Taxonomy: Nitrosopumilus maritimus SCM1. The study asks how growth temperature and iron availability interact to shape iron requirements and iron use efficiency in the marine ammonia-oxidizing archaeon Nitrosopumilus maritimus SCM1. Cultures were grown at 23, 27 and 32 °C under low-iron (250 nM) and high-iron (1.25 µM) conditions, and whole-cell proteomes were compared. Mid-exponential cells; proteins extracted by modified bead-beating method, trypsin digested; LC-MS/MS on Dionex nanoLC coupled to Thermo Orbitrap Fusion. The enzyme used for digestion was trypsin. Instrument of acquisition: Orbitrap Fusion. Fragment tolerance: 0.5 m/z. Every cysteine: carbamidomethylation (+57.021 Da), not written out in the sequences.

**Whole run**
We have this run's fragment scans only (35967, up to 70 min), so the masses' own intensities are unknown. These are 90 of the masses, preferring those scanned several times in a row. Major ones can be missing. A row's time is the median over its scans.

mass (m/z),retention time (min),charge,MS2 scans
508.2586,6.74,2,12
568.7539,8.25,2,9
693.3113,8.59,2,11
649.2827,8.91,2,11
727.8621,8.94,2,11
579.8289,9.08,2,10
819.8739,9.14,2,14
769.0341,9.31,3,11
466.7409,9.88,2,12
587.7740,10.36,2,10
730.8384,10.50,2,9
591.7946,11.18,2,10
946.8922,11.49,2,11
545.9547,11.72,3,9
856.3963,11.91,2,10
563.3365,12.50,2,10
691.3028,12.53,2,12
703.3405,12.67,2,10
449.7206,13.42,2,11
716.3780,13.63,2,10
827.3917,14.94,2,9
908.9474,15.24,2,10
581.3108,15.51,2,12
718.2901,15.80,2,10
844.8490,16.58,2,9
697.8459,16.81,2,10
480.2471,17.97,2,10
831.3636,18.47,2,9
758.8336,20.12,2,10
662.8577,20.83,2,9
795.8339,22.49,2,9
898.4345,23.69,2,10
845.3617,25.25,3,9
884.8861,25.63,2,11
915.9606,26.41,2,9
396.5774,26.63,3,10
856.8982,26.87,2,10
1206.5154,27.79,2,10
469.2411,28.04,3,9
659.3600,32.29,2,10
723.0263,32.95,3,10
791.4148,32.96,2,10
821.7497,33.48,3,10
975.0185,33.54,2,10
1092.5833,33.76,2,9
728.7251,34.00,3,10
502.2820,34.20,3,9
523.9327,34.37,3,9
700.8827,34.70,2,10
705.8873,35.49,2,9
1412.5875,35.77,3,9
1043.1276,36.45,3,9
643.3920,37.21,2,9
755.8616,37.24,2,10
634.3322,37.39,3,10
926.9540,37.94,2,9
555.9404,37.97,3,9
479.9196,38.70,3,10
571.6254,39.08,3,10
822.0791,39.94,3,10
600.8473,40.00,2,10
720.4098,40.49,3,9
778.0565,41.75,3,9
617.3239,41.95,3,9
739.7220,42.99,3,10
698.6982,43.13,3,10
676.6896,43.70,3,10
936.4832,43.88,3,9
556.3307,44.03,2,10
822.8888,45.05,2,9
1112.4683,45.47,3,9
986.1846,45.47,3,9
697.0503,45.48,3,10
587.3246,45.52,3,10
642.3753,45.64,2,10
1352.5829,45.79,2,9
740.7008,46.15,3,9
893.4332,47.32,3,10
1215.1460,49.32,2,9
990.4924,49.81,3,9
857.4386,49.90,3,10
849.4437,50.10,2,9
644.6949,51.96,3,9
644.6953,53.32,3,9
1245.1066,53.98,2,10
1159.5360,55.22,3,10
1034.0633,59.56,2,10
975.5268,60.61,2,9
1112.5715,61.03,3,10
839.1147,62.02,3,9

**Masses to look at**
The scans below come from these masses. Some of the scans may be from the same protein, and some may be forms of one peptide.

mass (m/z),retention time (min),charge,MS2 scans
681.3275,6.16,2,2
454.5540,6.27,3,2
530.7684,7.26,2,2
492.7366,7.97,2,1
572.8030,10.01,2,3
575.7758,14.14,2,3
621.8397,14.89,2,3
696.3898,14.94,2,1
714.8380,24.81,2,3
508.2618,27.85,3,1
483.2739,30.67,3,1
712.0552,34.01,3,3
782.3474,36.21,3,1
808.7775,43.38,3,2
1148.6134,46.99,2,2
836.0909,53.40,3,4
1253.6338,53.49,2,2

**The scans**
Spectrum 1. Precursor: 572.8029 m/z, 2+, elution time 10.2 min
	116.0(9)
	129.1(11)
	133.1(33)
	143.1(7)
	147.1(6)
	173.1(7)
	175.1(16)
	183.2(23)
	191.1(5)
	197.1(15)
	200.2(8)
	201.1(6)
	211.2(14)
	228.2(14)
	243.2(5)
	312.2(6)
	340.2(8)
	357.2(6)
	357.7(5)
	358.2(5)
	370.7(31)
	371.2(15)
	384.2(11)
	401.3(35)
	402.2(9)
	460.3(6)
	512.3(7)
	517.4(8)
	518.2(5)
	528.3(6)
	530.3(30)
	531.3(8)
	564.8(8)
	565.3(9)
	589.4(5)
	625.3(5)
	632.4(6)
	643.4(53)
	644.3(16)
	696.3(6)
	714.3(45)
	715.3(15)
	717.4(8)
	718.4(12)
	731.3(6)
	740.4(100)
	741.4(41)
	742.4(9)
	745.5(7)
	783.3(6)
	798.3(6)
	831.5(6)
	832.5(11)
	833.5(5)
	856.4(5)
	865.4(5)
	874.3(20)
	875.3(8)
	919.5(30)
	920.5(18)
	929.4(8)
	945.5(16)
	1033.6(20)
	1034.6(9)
Best candidate: AQVEILSDNR - fairly confident, 90%
Protein: PilT protein domain protein (Nmar_1054, A9A4H2)
Identified fragments: {"183.2": "b2-17", "945.5": "y8", "175.1": "y1", "717.4": "y6", "200.2": "b2", "856.4": "b8"}

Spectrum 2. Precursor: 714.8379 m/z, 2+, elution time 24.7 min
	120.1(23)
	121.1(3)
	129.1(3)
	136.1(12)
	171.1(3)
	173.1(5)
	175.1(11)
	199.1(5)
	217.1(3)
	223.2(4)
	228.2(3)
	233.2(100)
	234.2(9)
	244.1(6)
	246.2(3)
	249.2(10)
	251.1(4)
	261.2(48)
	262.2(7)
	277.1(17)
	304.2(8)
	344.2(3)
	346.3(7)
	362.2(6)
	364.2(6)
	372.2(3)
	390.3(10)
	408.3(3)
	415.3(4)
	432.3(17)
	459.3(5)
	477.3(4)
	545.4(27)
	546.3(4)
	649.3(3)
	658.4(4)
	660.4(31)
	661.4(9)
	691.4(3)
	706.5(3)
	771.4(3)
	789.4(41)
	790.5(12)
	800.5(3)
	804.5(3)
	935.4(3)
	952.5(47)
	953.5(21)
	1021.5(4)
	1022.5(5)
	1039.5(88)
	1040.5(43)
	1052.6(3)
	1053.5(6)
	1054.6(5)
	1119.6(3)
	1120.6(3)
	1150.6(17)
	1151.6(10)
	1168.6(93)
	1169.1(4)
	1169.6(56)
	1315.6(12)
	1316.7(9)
Best candidate: LFESYEDLQER - confident, 99%
Protein: RNA-binding protein (Nmar_1382, A9A2N9)
Identified fragments: {"233.2": "a2", "1168.6": "y9", "1039.5": "y8", "261.2": "b2", "952.5": "y7", "1040.5": "y8 isotope", "789.4": "y6", "660.4": "y5", "545.4": "y4", "120.1": "immonium F", "953.5": "y7 isotope", "1150.6": "y9-18", "432.3": "y3", "1315.6": "y10", "136.1": "immonium Y", "790.5": "y6 isotope", "175.1": "y1", "1151.6": "y9-18 isotope", "390.3": "b3", "661.4": "y5 isotope", "1316.7": "y10 isotope", "304.2": "y2", "244.1": "b2-17", "362.2": "a3", "1022.5": "y8-17", "459.3": "b4-18", "477.3": "b4", "546.3": "y4 isotope", "658.4": "y10^2+", "1021.5": "y8-18", "415.3": "y3-17", "771.4": "y6-18", "935.4": "y7-17", "372.2": "b3-18"}

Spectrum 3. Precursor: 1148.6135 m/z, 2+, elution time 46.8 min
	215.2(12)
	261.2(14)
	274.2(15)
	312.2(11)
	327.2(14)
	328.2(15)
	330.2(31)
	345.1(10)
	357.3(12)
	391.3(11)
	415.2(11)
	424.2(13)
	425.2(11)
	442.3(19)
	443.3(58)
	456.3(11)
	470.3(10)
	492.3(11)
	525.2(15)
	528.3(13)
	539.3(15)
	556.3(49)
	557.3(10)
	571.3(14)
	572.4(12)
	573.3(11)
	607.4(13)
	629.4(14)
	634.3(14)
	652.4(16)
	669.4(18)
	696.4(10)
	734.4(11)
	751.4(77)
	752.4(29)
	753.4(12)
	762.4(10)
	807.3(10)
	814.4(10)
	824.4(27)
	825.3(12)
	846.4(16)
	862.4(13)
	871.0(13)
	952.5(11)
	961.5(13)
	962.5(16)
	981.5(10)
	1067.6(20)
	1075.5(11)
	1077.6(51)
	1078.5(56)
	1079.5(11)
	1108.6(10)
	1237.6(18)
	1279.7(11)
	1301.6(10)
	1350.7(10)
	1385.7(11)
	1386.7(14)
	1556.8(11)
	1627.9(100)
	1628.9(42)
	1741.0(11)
Best candidate: NSQIIIPQAVLDELQSQASNK - fairly confident, 90%
Protein: PilT protein domain protein (Nmar_1054, A9A4H2)
Identified fragments: {"1627.9": "y15", "443.3": "b4", "556.3": "b5", "1628.9": "y15 isotope", "330.2": "b3", "669.4": "b6", "652.4": "b6-17", "539.3": "b5-17", "261.2": "y2", "634.3": "y6", "528.3": "a5", "871.0": "y16^2+", "312.2": "b3-18", "415.2": "a4", "1385.7": "y13-17", "1741.0": "y16", "557.3": "b5 isotope", "762.4": "y7", "814.4": "y15^2+"}

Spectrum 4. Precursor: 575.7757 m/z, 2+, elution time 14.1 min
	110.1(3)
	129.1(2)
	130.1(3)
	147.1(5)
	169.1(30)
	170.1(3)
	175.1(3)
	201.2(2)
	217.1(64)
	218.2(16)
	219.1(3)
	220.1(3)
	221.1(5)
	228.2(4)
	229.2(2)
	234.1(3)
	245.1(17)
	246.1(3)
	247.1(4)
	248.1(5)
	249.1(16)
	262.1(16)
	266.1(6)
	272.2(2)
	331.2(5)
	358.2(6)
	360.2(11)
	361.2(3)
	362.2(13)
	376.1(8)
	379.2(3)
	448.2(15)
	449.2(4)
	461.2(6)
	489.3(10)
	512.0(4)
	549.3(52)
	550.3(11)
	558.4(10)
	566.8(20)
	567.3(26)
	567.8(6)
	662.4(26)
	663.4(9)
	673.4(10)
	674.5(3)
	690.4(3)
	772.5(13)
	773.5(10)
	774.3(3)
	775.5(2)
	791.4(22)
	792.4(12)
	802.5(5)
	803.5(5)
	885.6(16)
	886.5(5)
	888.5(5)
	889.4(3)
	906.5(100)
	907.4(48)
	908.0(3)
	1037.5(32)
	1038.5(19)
Best candidate: IMDEITGESR - confident, 99%
Protein: RNA-binding protein (Nmar_1382, A9A2N9)
Identified fragments: {"906.5": "y8", "217.1": "a2", "549.3": "y5", "907.4": "y8 isotope", "1037.5": "y9", "662.4": "y6", "791.4": "y7", "566.8": "precursor-18^2+", "1038.5": "y9 isotope", "245.1": "b2", "262.1": "y2", "448.2": "y4", "792.4": "y7 isotope", "550.3": "y5 isotope", "360.2": "b3", "489.3": "b4", "663.4": "y6 isotope", "461.2": "a4", "888.5": "y8-18", "449.2": "y4 isotope", "228.2": "b2-17", "361.2": "b3 isotope", "175.1": "y1"}

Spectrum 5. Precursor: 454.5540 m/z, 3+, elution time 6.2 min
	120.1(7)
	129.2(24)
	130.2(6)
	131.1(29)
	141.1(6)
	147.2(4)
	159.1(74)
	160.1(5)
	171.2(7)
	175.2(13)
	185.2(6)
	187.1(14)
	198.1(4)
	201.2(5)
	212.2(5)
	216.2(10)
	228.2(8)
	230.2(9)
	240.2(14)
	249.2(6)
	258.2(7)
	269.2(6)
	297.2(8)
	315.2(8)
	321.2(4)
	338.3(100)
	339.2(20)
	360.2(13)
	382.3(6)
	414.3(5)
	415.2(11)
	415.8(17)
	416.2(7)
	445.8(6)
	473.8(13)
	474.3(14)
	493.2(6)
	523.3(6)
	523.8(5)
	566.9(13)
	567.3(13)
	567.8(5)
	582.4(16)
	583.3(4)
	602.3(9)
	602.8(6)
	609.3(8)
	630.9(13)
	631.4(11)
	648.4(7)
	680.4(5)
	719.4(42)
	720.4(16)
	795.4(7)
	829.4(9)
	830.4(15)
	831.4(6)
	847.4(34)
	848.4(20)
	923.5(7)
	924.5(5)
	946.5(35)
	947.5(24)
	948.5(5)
Best candidate: TGASVVQHEDYR - confident, 99%
Protein: PilT protein domain protein (Nmar_1054, A9A4H2)
Identified fragments: {"338.3": "y2", "159.1": "b2", "719.4": "y5", "946.5": "y7", "847.4": "y6", "131.1": "a2", "947.5": "y7 isotope", "848.4": "y6 isotope", "720.4": "y5 isotope", "582.4": "y4", "830.4": "y6-17", "473.8": "y7^2+", "360.2": "y5^2+", "175.2": "y1", "566.9": "y9^2+", "630.9": "y11^2+", "230.2": "b3", "602.3": "y10^2+", "829.4": "y6-18", "258.2": "b6^2+", "249.2": "b6-18^2+", "523.3": "y8^2+", "831.4": "y6-17 isotope", "141.1": "b2-18", "212.2": "b3-18", "583.3": "y4 isotope", "321.2": "y2-17"}

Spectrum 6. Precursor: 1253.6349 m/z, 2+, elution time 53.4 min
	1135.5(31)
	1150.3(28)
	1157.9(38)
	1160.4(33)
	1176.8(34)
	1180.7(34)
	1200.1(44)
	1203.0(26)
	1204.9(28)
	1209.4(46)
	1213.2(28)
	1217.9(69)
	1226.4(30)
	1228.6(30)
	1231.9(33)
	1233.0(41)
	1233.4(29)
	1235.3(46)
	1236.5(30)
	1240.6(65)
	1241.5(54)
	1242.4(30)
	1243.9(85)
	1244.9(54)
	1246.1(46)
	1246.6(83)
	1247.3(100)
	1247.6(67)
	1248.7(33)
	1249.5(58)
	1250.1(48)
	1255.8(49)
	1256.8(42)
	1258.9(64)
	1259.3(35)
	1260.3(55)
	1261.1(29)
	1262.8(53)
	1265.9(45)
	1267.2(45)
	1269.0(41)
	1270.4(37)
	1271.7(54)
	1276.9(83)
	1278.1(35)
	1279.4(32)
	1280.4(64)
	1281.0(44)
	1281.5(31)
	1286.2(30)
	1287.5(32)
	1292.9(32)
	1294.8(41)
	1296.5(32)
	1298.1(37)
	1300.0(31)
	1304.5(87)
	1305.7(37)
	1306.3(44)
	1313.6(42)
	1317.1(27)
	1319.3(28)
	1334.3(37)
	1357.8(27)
Best candidate: ISSSAQTELQNVVETIVTENESK - tentative, 60% / none of these - tentative, 40%
Protein: RNA-binding protein (Nmar_1382, A9A2N9), if the peptide is right
Identified fragments: {"1357.8": "b13"}

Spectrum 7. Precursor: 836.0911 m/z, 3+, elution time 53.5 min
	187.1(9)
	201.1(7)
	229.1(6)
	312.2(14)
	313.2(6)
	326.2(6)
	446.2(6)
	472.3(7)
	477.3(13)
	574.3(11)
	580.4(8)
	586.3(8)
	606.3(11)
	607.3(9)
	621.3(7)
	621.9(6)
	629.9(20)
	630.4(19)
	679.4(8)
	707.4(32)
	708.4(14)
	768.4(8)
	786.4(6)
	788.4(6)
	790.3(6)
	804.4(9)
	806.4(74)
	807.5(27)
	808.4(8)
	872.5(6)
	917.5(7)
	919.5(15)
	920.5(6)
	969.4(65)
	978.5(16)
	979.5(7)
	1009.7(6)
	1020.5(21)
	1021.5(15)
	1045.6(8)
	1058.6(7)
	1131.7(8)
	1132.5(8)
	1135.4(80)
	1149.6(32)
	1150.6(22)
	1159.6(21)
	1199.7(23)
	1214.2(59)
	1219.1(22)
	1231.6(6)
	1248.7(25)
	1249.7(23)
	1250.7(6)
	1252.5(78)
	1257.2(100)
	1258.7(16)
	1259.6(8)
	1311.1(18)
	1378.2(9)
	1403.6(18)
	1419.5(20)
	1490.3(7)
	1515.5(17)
Best candidate: ISSSAQTELQNVVETIVTENESK - confident, 99%
Protein: RNA-binding protein (Nmar_1382, A9A2N9)
Identified fragments: {"806.4": "y7", "1149.6": "y10", "707.4": "y6", "807.5": "y7 isotope", "1248.7": "y11", "1249.7": "y11 isotope", "1150.6": "y10 isotope", "1159.6": "b11", "1020.5": "y9", "629.9": "b12^2+", "1258.7": "b12", "919.5": "y8", "1021.5": "y9 isotope", "708.4": "y6 isotope", "477.3": "y4", "606.3": "y5", "574.3": "b6", "804.4": "b8", "1132.5": "y10-17", "1259.6": "b12 isotope", "1045.6": "b10", "679.4": "b13^2+", "580.4": "b11^2+", "917.5": "b9", "201.1": "b2", "920.5": "y8 isotope", "788.4": "y7-18", "1231.6": "y11-17", "446.2": "b5"}

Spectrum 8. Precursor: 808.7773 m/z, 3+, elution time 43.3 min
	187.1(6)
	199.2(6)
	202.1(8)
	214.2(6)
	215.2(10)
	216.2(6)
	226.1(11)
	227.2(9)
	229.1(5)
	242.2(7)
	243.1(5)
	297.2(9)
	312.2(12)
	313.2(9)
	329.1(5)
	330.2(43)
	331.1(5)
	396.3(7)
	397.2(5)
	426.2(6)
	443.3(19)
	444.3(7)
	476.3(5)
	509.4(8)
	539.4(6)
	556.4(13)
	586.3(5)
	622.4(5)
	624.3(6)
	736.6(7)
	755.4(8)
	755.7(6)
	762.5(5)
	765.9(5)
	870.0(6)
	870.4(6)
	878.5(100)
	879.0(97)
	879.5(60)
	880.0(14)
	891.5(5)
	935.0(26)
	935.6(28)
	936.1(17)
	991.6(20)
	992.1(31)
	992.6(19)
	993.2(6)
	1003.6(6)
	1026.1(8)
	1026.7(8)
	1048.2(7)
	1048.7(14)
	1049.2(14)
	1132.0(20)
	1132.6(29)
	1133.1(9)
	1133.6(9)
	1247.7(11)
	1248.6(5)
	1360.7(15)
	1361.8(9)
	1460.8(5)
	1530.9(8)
Against scan 3, the neutral mass is about 128.10 Da heavier. Shared peaks include scan 3's b3, b4 and b5. Moved by the same mass, divided by the ion's charge: scan 3's y6 to 762.5 (y7 here), y15^2+ to 878.5 (y16^2+ here), y16^2+ to 935.0 (y17^2+ here).
Best candidate: NSQIIIPQAVLDELQSQASNKK - confident, 99%
Protein: PilT protein domain protein (Nmar_1054, A9A4H2)
Identified fragments: {"878.5": "y16^2+", "330.2": "b3", "1132.6": "y10", "935.0": "y17^2+", "991.6": "y18^2+", "443.3": "b4", "1360.7": "y12", "556.4": "b5", "312.2": "b3-18", "1247.7": "y11", "1361.8": "y12 isotope", "1530.9": "y14", "202.1": "b2", "1048.2": "y19^2+", "444.3": "b4 isotope", "624.3": "y11^2+", "539.4": "b5-17", "426.2": "b4-17", "1003.6": "y9", "762.5": "y7", "476.3": "y4", "1248.6": "y11 isotope", "765.9": "y14^2+"}

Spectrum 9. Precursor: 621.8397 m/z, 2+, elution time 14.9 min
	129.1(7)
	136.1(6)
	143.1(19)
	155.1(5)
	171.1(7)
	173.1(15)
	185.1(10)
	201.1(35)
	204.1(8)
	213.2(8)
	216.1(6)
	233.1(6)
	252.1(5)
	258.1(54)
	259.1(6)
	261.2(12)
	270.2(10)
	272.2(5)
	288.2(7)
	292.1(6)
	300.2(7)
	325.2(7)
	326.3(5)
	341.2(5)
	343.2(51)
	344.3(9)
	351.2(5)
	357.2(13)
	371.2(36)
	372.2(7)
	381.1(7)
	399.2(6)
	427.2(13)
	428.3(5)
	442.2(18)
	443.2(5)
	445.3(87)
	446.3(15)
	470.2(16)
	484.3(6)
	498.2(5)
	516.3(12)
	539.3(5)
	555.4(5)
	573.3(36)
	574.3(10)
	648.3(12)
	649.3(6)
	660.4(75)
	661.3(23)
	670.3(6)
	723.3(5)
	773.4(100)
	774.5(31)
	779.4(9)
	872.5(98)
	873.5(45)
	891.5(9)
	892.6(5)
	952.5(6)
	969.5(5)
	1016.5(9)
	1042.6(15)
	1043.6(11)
Best candidate: AEGIVISGAPGSGK - confident, 99%
Protein: PilT protein domain protein (Nmar_1054, A9A4H2)
Identified fragments: {"773.4": "y9", "872.5": "y10", "445.3": "y5", "660.4": "y8", "258.1": "b3", "343.2": "a4", "873.5": "y10 isotope", "573.3": "y7", "371.2": "b4", "201.1": "b2", "774.5": "y9 isotope", "661.3": "y8 isotope", "442.2": "a5", "470.2": "b5", "173.1": "a2", "446.3": "y5 isotope", "1042.6": "y12", "427.2": "y5-18", "516.3": "y6", "1043.6": "y12 isotope", "574.3": "y7 isotope", "204.1": "y2", "372.2": "b4 isotope", "129.1": "y1-18", "670.3": "b7", "952.5": "b11", "498.2": "y6-18"}

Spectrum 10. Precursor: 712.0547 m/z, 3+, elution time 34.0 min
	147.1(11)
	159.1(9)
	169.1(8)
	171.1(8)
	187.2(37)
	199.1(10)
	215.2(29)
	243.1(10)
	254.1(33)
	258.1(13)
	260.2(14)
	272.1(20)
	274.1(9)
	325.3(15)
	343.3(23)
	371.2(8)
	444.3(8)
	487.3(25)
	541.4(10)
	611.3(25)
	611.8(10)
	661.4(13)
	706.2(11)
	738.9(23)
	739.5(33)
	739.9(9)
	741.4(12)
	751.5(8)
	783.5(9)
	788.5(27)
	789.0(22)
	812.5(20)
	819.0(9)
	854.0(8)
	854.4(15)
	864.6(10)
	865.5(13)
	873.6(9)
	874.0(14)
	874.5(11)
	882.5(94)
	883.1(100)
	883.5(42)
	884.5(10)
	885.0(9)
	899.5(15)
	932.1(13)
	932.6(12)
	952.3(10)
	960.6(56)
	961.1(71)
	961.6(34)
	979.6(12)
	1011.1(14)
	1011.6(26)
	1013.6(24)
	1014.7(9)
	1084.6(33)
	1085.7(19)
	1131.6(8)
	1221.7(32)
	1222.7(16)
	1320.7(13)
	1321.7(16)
Best candidate: LTGVGMVGVVHANSPLDAIQR - confident, 99%
Protein: PilT protein domain protein (Nmar_1054, A9A4H2)
Identified fragments: {"882.5": "y17^2+", "960.6": "y19^2+", "187.2": "a2", "1084.6": "y10", "254.1": "b3-18", "1221.7": "y11", "215.2": "b2", "788.5": "y15^2+", "611.3": "y11^2+", "487.3": "y4", "1013.6": "y9", "738.9": "y14^2+", "343.3": "a4", "812.5": "y7", "272.1": "b3", "1085.7": "y10 isotope", "1222.7": "y11 isotope", "899.5": "y8", "1011.1": "y20^2+", "932.1": "y18^2+", "1320.7": "y12", "706.2": "precursor-18^3+", "541.4": "b6-18", "1014.7": "y9 isotope", "371.2": "b4", "854.0": "y16^2+"}

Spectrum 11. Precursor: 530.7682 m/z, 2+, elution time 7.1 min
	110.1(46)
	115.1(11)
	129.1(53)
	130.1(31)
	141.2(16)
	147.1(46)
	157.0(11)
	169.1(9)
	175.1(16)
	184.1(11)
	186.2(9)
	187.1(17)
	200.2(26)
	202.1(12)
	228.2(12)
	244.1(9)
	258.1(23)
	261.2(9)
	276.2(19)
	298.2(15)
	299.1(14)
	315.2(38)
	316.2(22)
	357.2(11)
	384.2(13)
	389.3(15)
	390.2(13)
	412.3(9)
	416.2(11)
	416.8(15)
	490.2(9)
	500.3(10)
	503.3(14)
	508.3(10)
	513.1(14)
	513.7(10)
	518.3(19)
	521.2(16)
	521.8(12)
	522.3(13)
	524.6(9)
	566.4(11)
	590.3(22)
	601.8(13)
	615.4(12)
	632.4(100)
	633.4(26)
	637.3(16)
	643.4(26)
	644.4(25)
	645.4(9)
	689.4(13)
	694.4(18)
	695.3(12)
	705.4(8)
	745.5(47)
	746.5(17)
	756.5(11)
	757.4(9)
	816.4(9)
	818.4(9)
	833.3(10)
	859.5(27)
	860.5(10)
Best candidate: GGSNINEIEK - confident, 99%
Protein: PilT protein domain protein (Nmar_1054, A9A4H2)
Identified fragments: {"632.4": "y5", "129.1": "y1-18", "745.5": "y6", "147.1": "y1", "859.5": "y7", "633.4": "y5 isotope", "316.2": "b4", "276.2": "y2", "518.3": "y4", "746.5": "y6 isotope", "389.3": "y3", "298.2": "b4-18", "202.1": "b3", "521.8": "precursor-18^2+", "115.1": "b2", "184.1": "b3-18", "500.3": "y4-18", "860.5": "y7 isotope", "412.3": "b5-17"}

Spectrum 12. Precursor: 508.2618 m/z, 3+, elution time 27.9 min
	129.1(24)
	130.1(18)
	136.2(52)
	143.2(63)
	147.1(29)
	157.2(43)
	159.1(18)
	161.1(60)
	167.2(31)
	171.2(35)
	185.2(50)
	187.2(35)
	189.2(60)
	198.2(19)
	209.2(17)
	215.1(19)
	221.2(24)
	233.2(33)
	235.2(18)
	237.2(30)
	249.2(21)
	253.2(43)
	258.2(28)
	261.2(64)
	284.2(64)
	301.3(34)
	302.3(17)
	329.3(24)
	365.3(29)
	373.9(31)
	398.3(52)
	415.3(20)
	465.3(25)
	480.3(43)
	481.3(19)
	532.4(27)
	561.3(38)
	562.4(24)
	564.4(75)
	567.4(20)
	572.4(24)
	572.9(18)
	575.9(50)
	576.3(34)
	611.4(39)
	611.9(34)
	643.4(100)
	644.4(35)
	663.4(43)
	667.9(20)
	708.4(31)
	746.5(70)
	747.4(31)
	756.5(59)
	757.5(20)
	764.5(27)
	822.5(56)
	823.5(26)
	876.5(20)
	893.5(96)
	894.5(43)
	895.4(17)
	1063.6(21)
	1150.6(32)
Best candidate: STLASGLANFYHNK - confident, 99%
Protein: PilT protein domain protein (Nmar_1054, A9A4H2)
Identified fragments: {"893.5": "y7", "284.2": "b3-18", "261.2": "y2", "189.2": "b2", "161.1": "a2", "822.5": "y6", "398.3": "y3", "136.2": "immonium Y", "575.9": "y10^2+", "894.5": "y7 isotope", "611.4": "y11^2+", "561.3": "y4", "171.2": "b2-18", "1150.6": "y10", "708.4": "y5", "147.1": "y1", "532.4": "y9^2+", "823.5": "y6 isotope", "129.1": "y1-18", "1063.6": "y9", "876.5": "y7-17", "667.9": "y12^2+"}

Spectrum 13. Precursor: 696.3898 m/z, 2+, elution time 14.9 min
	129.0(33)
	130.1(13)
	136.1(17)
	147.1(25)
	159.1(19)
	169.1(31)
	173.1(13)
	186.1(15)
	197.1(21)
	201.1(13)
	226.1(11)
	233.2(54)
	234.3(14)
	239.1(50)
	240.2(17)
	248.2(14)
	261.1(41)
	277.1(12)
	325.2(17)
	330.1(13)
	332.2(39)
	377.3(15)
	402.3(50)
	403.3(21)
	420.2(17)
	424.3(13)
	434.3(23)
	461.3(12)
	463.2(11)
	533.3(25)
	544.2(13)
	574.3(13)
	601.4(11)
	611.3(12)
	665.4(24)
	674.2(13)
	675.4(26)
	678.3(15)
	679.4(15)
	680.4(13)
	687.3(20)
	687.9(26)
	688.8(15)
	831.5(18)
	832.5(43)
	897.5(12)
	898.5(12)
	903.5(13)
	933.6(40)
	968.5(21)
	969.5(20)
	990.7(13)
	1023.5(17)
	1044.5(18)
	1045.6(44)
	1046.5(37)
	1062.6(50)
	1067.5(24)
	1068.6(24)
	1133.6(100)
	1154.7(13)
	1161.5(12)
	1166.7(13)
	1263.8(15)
Best candidate: KPVVAGQFYPGTK - confident, 99%
Protein: MEMO1 family protein Nmar_0215 (Nmar_0215, A9A2Y3)
Identified fragments: {"402.3": "y4", "129.0": "y1-18", "147.1": "y1", "1067.5": "y10", "968.5": "y9", "687.3": "precursor-18^2+", "136.1": "immonium Y", "325.2": "b3", "1263.8": "y12", "248.2": "y2", "424.3": "b4", "990.7": "b9", "1166.7": "y11", "897.5": "y8", "226.1": "b2"}

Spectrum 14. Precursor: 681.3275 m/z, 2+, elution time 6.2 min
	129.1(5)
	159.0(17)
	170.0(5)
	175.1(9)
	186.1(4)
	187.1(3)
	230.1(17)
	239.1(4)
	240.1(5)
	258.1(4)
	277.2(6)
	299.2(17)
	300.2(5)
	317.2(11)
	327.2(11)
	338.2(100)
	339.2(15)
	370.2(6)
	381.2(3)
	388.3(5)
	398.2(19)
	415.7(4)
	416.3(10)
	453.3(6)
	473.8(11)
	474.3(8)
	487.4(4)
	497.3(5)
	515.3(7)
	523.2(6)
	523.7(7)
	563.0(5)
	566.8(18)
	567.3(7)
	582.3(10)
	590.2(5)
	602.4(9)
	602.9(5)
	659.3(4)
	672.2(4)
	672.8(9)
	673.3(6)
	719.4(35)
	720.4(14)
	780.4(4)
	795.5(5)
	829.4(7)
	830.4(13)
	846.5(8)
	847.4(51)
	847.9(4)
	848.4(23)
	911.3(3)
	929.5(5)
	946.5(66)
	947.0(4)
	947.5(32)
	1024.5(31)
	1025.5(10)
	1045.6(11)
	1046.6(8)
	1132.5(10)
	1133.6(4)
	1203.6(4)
The same neutral mass as scan 5, in a different charge state and at about the same time. Recurring here: scan 5's y4, y5, y6, y7, y7^2+, y8^2+, y9^2+ and y10^2+.
Best candidate: TGASVVQHEDYR - confident, 99%
Protein: PilT protein domain protein (Nmar_1054, A9A4H2)
Identified fragments: {"338.2": "y2", "946.5": "y7", "847.4": "y6", "719.4": "y5", "1024.5": "b10", "398.2": "b5-18", "566.8": "y9^2+", "230.1": "b3", "299.2": "b4-18", "159.0": "b2", "720.4": "y5 isotope", "830.4": "y6-17", "473.8": "y7^2+", "1045.6": "y8", "317.2": "b4", "582.3": "y4", "1132.5": "y9", "416.3": "b5", "1025.5": "b10 isotope", "175.1": "y1", "602.4": "y10^2+", "1046.6": "y8 isotope", "829.4": "y6-18", "515.3": "b6", "523.2": "y8^2+", "453.3": "y3", "929.5": "y7-17", "388.3": "a5", "497.3": "b6-18", "1203.6": "y10", "780.4": "b8", "1133.6": "y9 isotope", "487.4": "a6"}

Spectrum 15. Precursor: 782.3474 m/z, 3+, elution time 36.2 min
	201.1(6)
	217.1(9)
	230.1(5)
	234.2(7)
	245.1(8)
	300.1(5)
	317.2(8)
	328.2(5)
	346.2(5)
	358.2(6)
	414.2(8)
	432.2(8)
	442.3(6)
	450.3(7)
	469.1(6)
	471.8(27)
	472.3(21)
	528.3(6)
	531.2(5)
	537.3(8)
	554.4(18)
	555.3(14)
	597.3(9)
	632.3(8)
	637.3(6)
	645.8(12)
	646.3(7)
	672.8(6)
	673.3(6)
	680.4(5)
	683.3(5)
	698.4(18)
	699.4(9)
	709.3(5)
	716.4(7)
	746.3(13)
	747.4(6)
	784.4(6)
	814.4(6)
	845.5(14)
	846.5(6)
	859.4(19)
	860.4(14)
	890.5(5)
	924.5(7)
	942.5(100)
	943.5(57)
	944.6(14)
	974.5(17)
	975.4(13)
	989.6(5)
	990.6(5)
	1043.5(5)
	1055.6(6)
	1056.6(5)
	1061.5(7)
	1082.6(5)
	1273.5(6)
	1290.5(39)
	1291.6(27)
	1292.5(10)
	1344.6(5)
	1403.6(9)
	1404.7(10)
Best candidate: DSEHYNLDSNDLPFTFSESK - confident, 99%
Protein: PilT protein domain protein (Nmar_1054, A9A4H2)
Identified fragments: {"942.5": "y8", "943.5": "y8 isotope", "1290.5": "b11", "1291.6": "b11 isotope", "471.8": "y8^2+", "859.4": "b7", "698.4": "y6", "974.5": "b8", "845.5": "y7", "860.4": "b7 isotope", "975.4": "b8 isotope", "746.3": "b6", "645.8": "b11^2+", "1404.7": "b12 isotope", "217.1": "y2-17", "1403.6": "b12", "699.4": "y6 isotope", "597.3": "y5", "432.2": "y4-18", "632.3": "b5", "924.5": "y8-18", "234.2": "y2", "450.3": "y4", "1061.5": "b9", "846.5": "y7 isotope", "1055.6": "y9", "528.3": "y9^2+", "1273.5": "b11-17", "747.4": "b6 isotope", "469.1": "b4", "1043.5": "b9-18", "680.4": "y6-18", "346.2": "y3-17"}

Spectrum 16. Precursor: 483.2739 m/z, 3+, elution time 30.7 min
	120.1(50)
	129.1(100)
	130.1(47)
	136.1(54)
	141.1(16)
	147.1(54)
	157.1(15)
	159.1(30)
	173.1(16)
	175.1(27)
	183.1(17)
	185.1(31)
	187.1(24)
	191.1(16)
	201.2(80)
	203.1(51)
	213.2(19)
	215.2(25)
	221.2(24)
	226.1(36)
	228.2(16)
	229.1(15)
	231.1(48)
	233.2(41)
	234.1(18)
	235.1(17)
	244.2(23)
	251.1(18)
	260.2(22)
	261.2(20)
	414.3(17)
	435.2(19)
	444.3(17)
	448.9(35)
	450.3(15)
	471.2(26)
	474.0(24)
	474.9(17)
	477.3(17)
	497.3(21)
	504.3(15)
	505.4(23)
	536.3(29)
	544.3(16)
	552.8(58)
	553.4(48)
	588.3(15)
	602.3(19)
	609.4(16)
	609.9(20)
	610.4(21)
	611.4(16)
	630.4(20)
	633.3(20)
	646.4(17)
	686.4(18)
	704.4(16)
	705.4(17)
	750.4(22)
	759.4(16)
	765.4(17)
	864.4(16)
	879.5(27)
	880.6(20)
Best candidate: TEIPKETLEFLK - confident, 99%
Protein: PilT protein domain protein (Nmar_1054, A9A4H2)
Identified fragments: {"129.1": "y1-18", "552.8": "y9^2+", "147.1": "y1", "203.1": "a2", "120.1": "immonium F", "231.1": "b2", "536.3": "y4", "879.5": "y7", "260.2": "y2", "750.4": "y6", "213.2": "b2-18", "609.4": "y10^2+", "504.3": "y8^2+"}

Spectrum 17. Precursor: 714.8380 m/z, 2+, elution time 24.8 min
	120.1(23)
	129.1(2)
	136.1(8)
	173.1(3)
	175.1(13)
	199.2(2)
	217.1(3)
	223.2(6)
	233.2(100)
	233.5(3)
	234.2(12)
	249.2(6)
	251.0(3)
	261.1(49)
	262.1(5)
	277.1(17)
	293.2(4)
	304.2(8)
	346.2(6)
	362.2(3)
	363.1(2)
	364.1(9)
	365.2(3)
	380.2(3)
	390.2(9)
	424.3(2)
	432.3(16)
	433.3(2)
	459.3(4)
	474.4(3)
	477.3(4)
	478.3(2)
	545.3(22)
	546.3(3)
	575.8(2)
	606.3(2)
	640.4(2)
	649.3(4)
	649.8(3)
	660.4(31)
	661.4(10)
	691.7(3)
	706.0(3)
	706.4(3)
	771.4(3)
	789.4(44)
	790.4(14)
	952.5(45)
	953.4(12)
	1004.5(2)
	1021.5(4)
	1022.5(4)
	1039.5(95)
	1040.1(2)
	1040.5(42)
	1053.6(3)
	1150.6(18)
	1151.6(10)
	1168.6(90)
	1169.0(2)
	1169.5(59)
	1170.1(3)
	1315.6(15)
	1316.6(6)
Same precursor as scan 2 and at about the same time. The peaks in common include scan 2's y3, y4, y5, y6, y7, y8, y9 and y10.
Best candidate: LFESYEDLQER - confident, 99%
Protein: RNA-binding protein (Nmar_1382, A9A2N9)
Identified fragments: {"233.2": "a2", "1039.5": "y8", "1168.6": "y9", "261.1": "b2", "952.5": "y7", "789.4": "y6", "660.4": "y5", "120.1": "immonium F", "545.3": "y4", "1150.6": "y9-18", "432.3": "y3", "1315.6": "y10", "790.4": "y6 isotope", "175.1": "y1", "953.4": "y7 isotope", "661.4": "y5 isotope", "390.2": "b3", "136.1": "immonium Y", "304.2": "y2", "1316.6": "y10 isotope", "459.3": "b4-18", "477.3": "b4", "1022.5": "y8-17", "1021.5": "y8-18", "362.2": "a3", "546.3": "y4 isotope", "771.4": "y6-18", "706.0": "precursor-18^2+", "640.4": "b5", "433.3": "y3 isotope"}

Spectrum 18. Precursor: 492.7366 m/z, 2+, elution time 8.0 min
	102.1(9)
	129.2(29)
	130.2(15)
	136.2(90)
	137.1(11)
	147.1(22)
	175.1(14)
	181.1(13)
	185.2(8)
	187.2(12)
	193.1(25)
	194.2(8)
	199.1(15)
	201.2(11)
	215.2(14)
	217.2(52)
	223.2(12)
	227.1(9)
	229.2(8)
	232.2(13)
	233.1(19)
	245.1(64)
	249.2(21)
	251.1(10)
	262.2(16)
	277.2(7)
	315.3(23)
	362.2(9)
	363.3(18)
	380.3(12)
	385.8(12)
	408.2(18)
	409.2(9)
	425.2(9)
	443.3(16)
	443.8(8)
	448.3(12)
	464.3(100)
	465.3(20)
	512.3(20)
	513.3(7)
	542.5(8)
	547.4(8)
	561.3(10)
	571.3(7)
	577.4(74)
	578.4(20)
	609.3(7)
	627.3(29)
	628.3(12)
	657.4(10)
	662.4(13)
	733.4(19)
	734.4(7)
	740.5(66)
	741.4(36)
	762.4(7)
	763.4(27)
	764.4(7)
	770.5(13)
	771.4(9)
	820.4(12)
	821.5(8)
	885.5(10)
Best candidate: DEYITSTR - confident, 99%
Protein: PilT protein domain protein (Nmar_1054, A9A4H2)
Identified fragments: {"464.3": "y4", "136.2": "immonium Y", "577.4": "y5", "740.5": "y6", "245.1": "b2", "217.2": "a2", "741.4": "y6 isotope", "465.3": "y4 isotope", "578.4": "y5 isotope", "408.2": "b3", "363.3": "y3", "175.1": "y1", "380.3": "a3", "227.1": "b2-18"}

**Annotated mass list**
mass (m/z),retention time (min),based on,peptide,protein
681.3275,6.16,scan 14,TGASVVQHEDYR,PilT protein domain protein (A9A4H2)
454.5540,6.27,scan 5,TGASVVQHEDYR,PilT protein domain protein (A9A4H2)
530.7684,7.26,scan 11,GGSNINEIEK,PilT protein domain protein (A9A4H2)
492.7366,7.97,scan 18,DEYITSTR,PilT protein domain protein (A9A4H2)
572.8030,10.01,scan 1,AQVEILSDNR,PilT protein domain protein (A9A4H2)
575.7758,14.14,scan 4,IMDEITGESR,RNA-binding protein (A9A2N9)
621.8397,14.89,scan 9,AEGIVISGAPGSGK,PilT protein domain protein (A9A4H2)
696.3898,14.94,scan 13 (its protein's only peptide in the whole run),KPVVAGQFYPGTK,Nmar_0215 (rests on one peptide)
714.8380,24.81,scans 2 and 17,LFESYEDLQER,RNA-binding protein (A9A2N9)
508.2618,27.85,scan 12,STLASGLANFYHNK,PilT protein domain protein (A9A4H2)
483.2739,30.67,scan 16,TEIPKETLEFLK,PilT protein domain protein (A9A4H2)
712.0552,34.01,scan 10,LTGVGMVGVVHANSPLDAIQR,PilT protein domain protein (A9A4H2)
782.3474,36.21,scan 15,DSEHYNLDSNDLPFTFSESK,PilT protein domain protein (A9A4H2)
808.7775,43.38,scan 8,NSQIIIPQAVLDELQSQASNKK,PilT protein domain protein (A9A4H2)
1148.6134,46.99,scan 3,NSQIIIPQAVLDELQSQASNK,PilT protein domain protein (A9A4H2)
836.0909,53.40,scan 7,ISSSAQTELQNVVETIVTENESK,RNA-binding protein (A9A2N9)
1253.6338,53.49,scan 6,ISSSAQTELQNVVETIVTENESK (uncertain),"RNA-binding protein (A9A2N9), if the peptide is right"

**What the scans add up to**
- Scans 1, 3, 5, 8, 9, 10, 11, 12, 14, 15, 16 and 18: 11 peptides of PilT protein domain protein (Nmar_1054, A9A4H2). These scans cover residues 27-48, 130-141, 207-218, 260-287, 350-370, 474-483, 500-509, 521-540 and 562-569 of its 605 residues.
- Scans 2, 4, 7 and 17: 3 peptides of RNA-binding protein (Nmar_1382, A9A2N9). These scans cover residues 86-108, 148-158 and 172-181 of its 188 residues. Scan 6 may belong here too.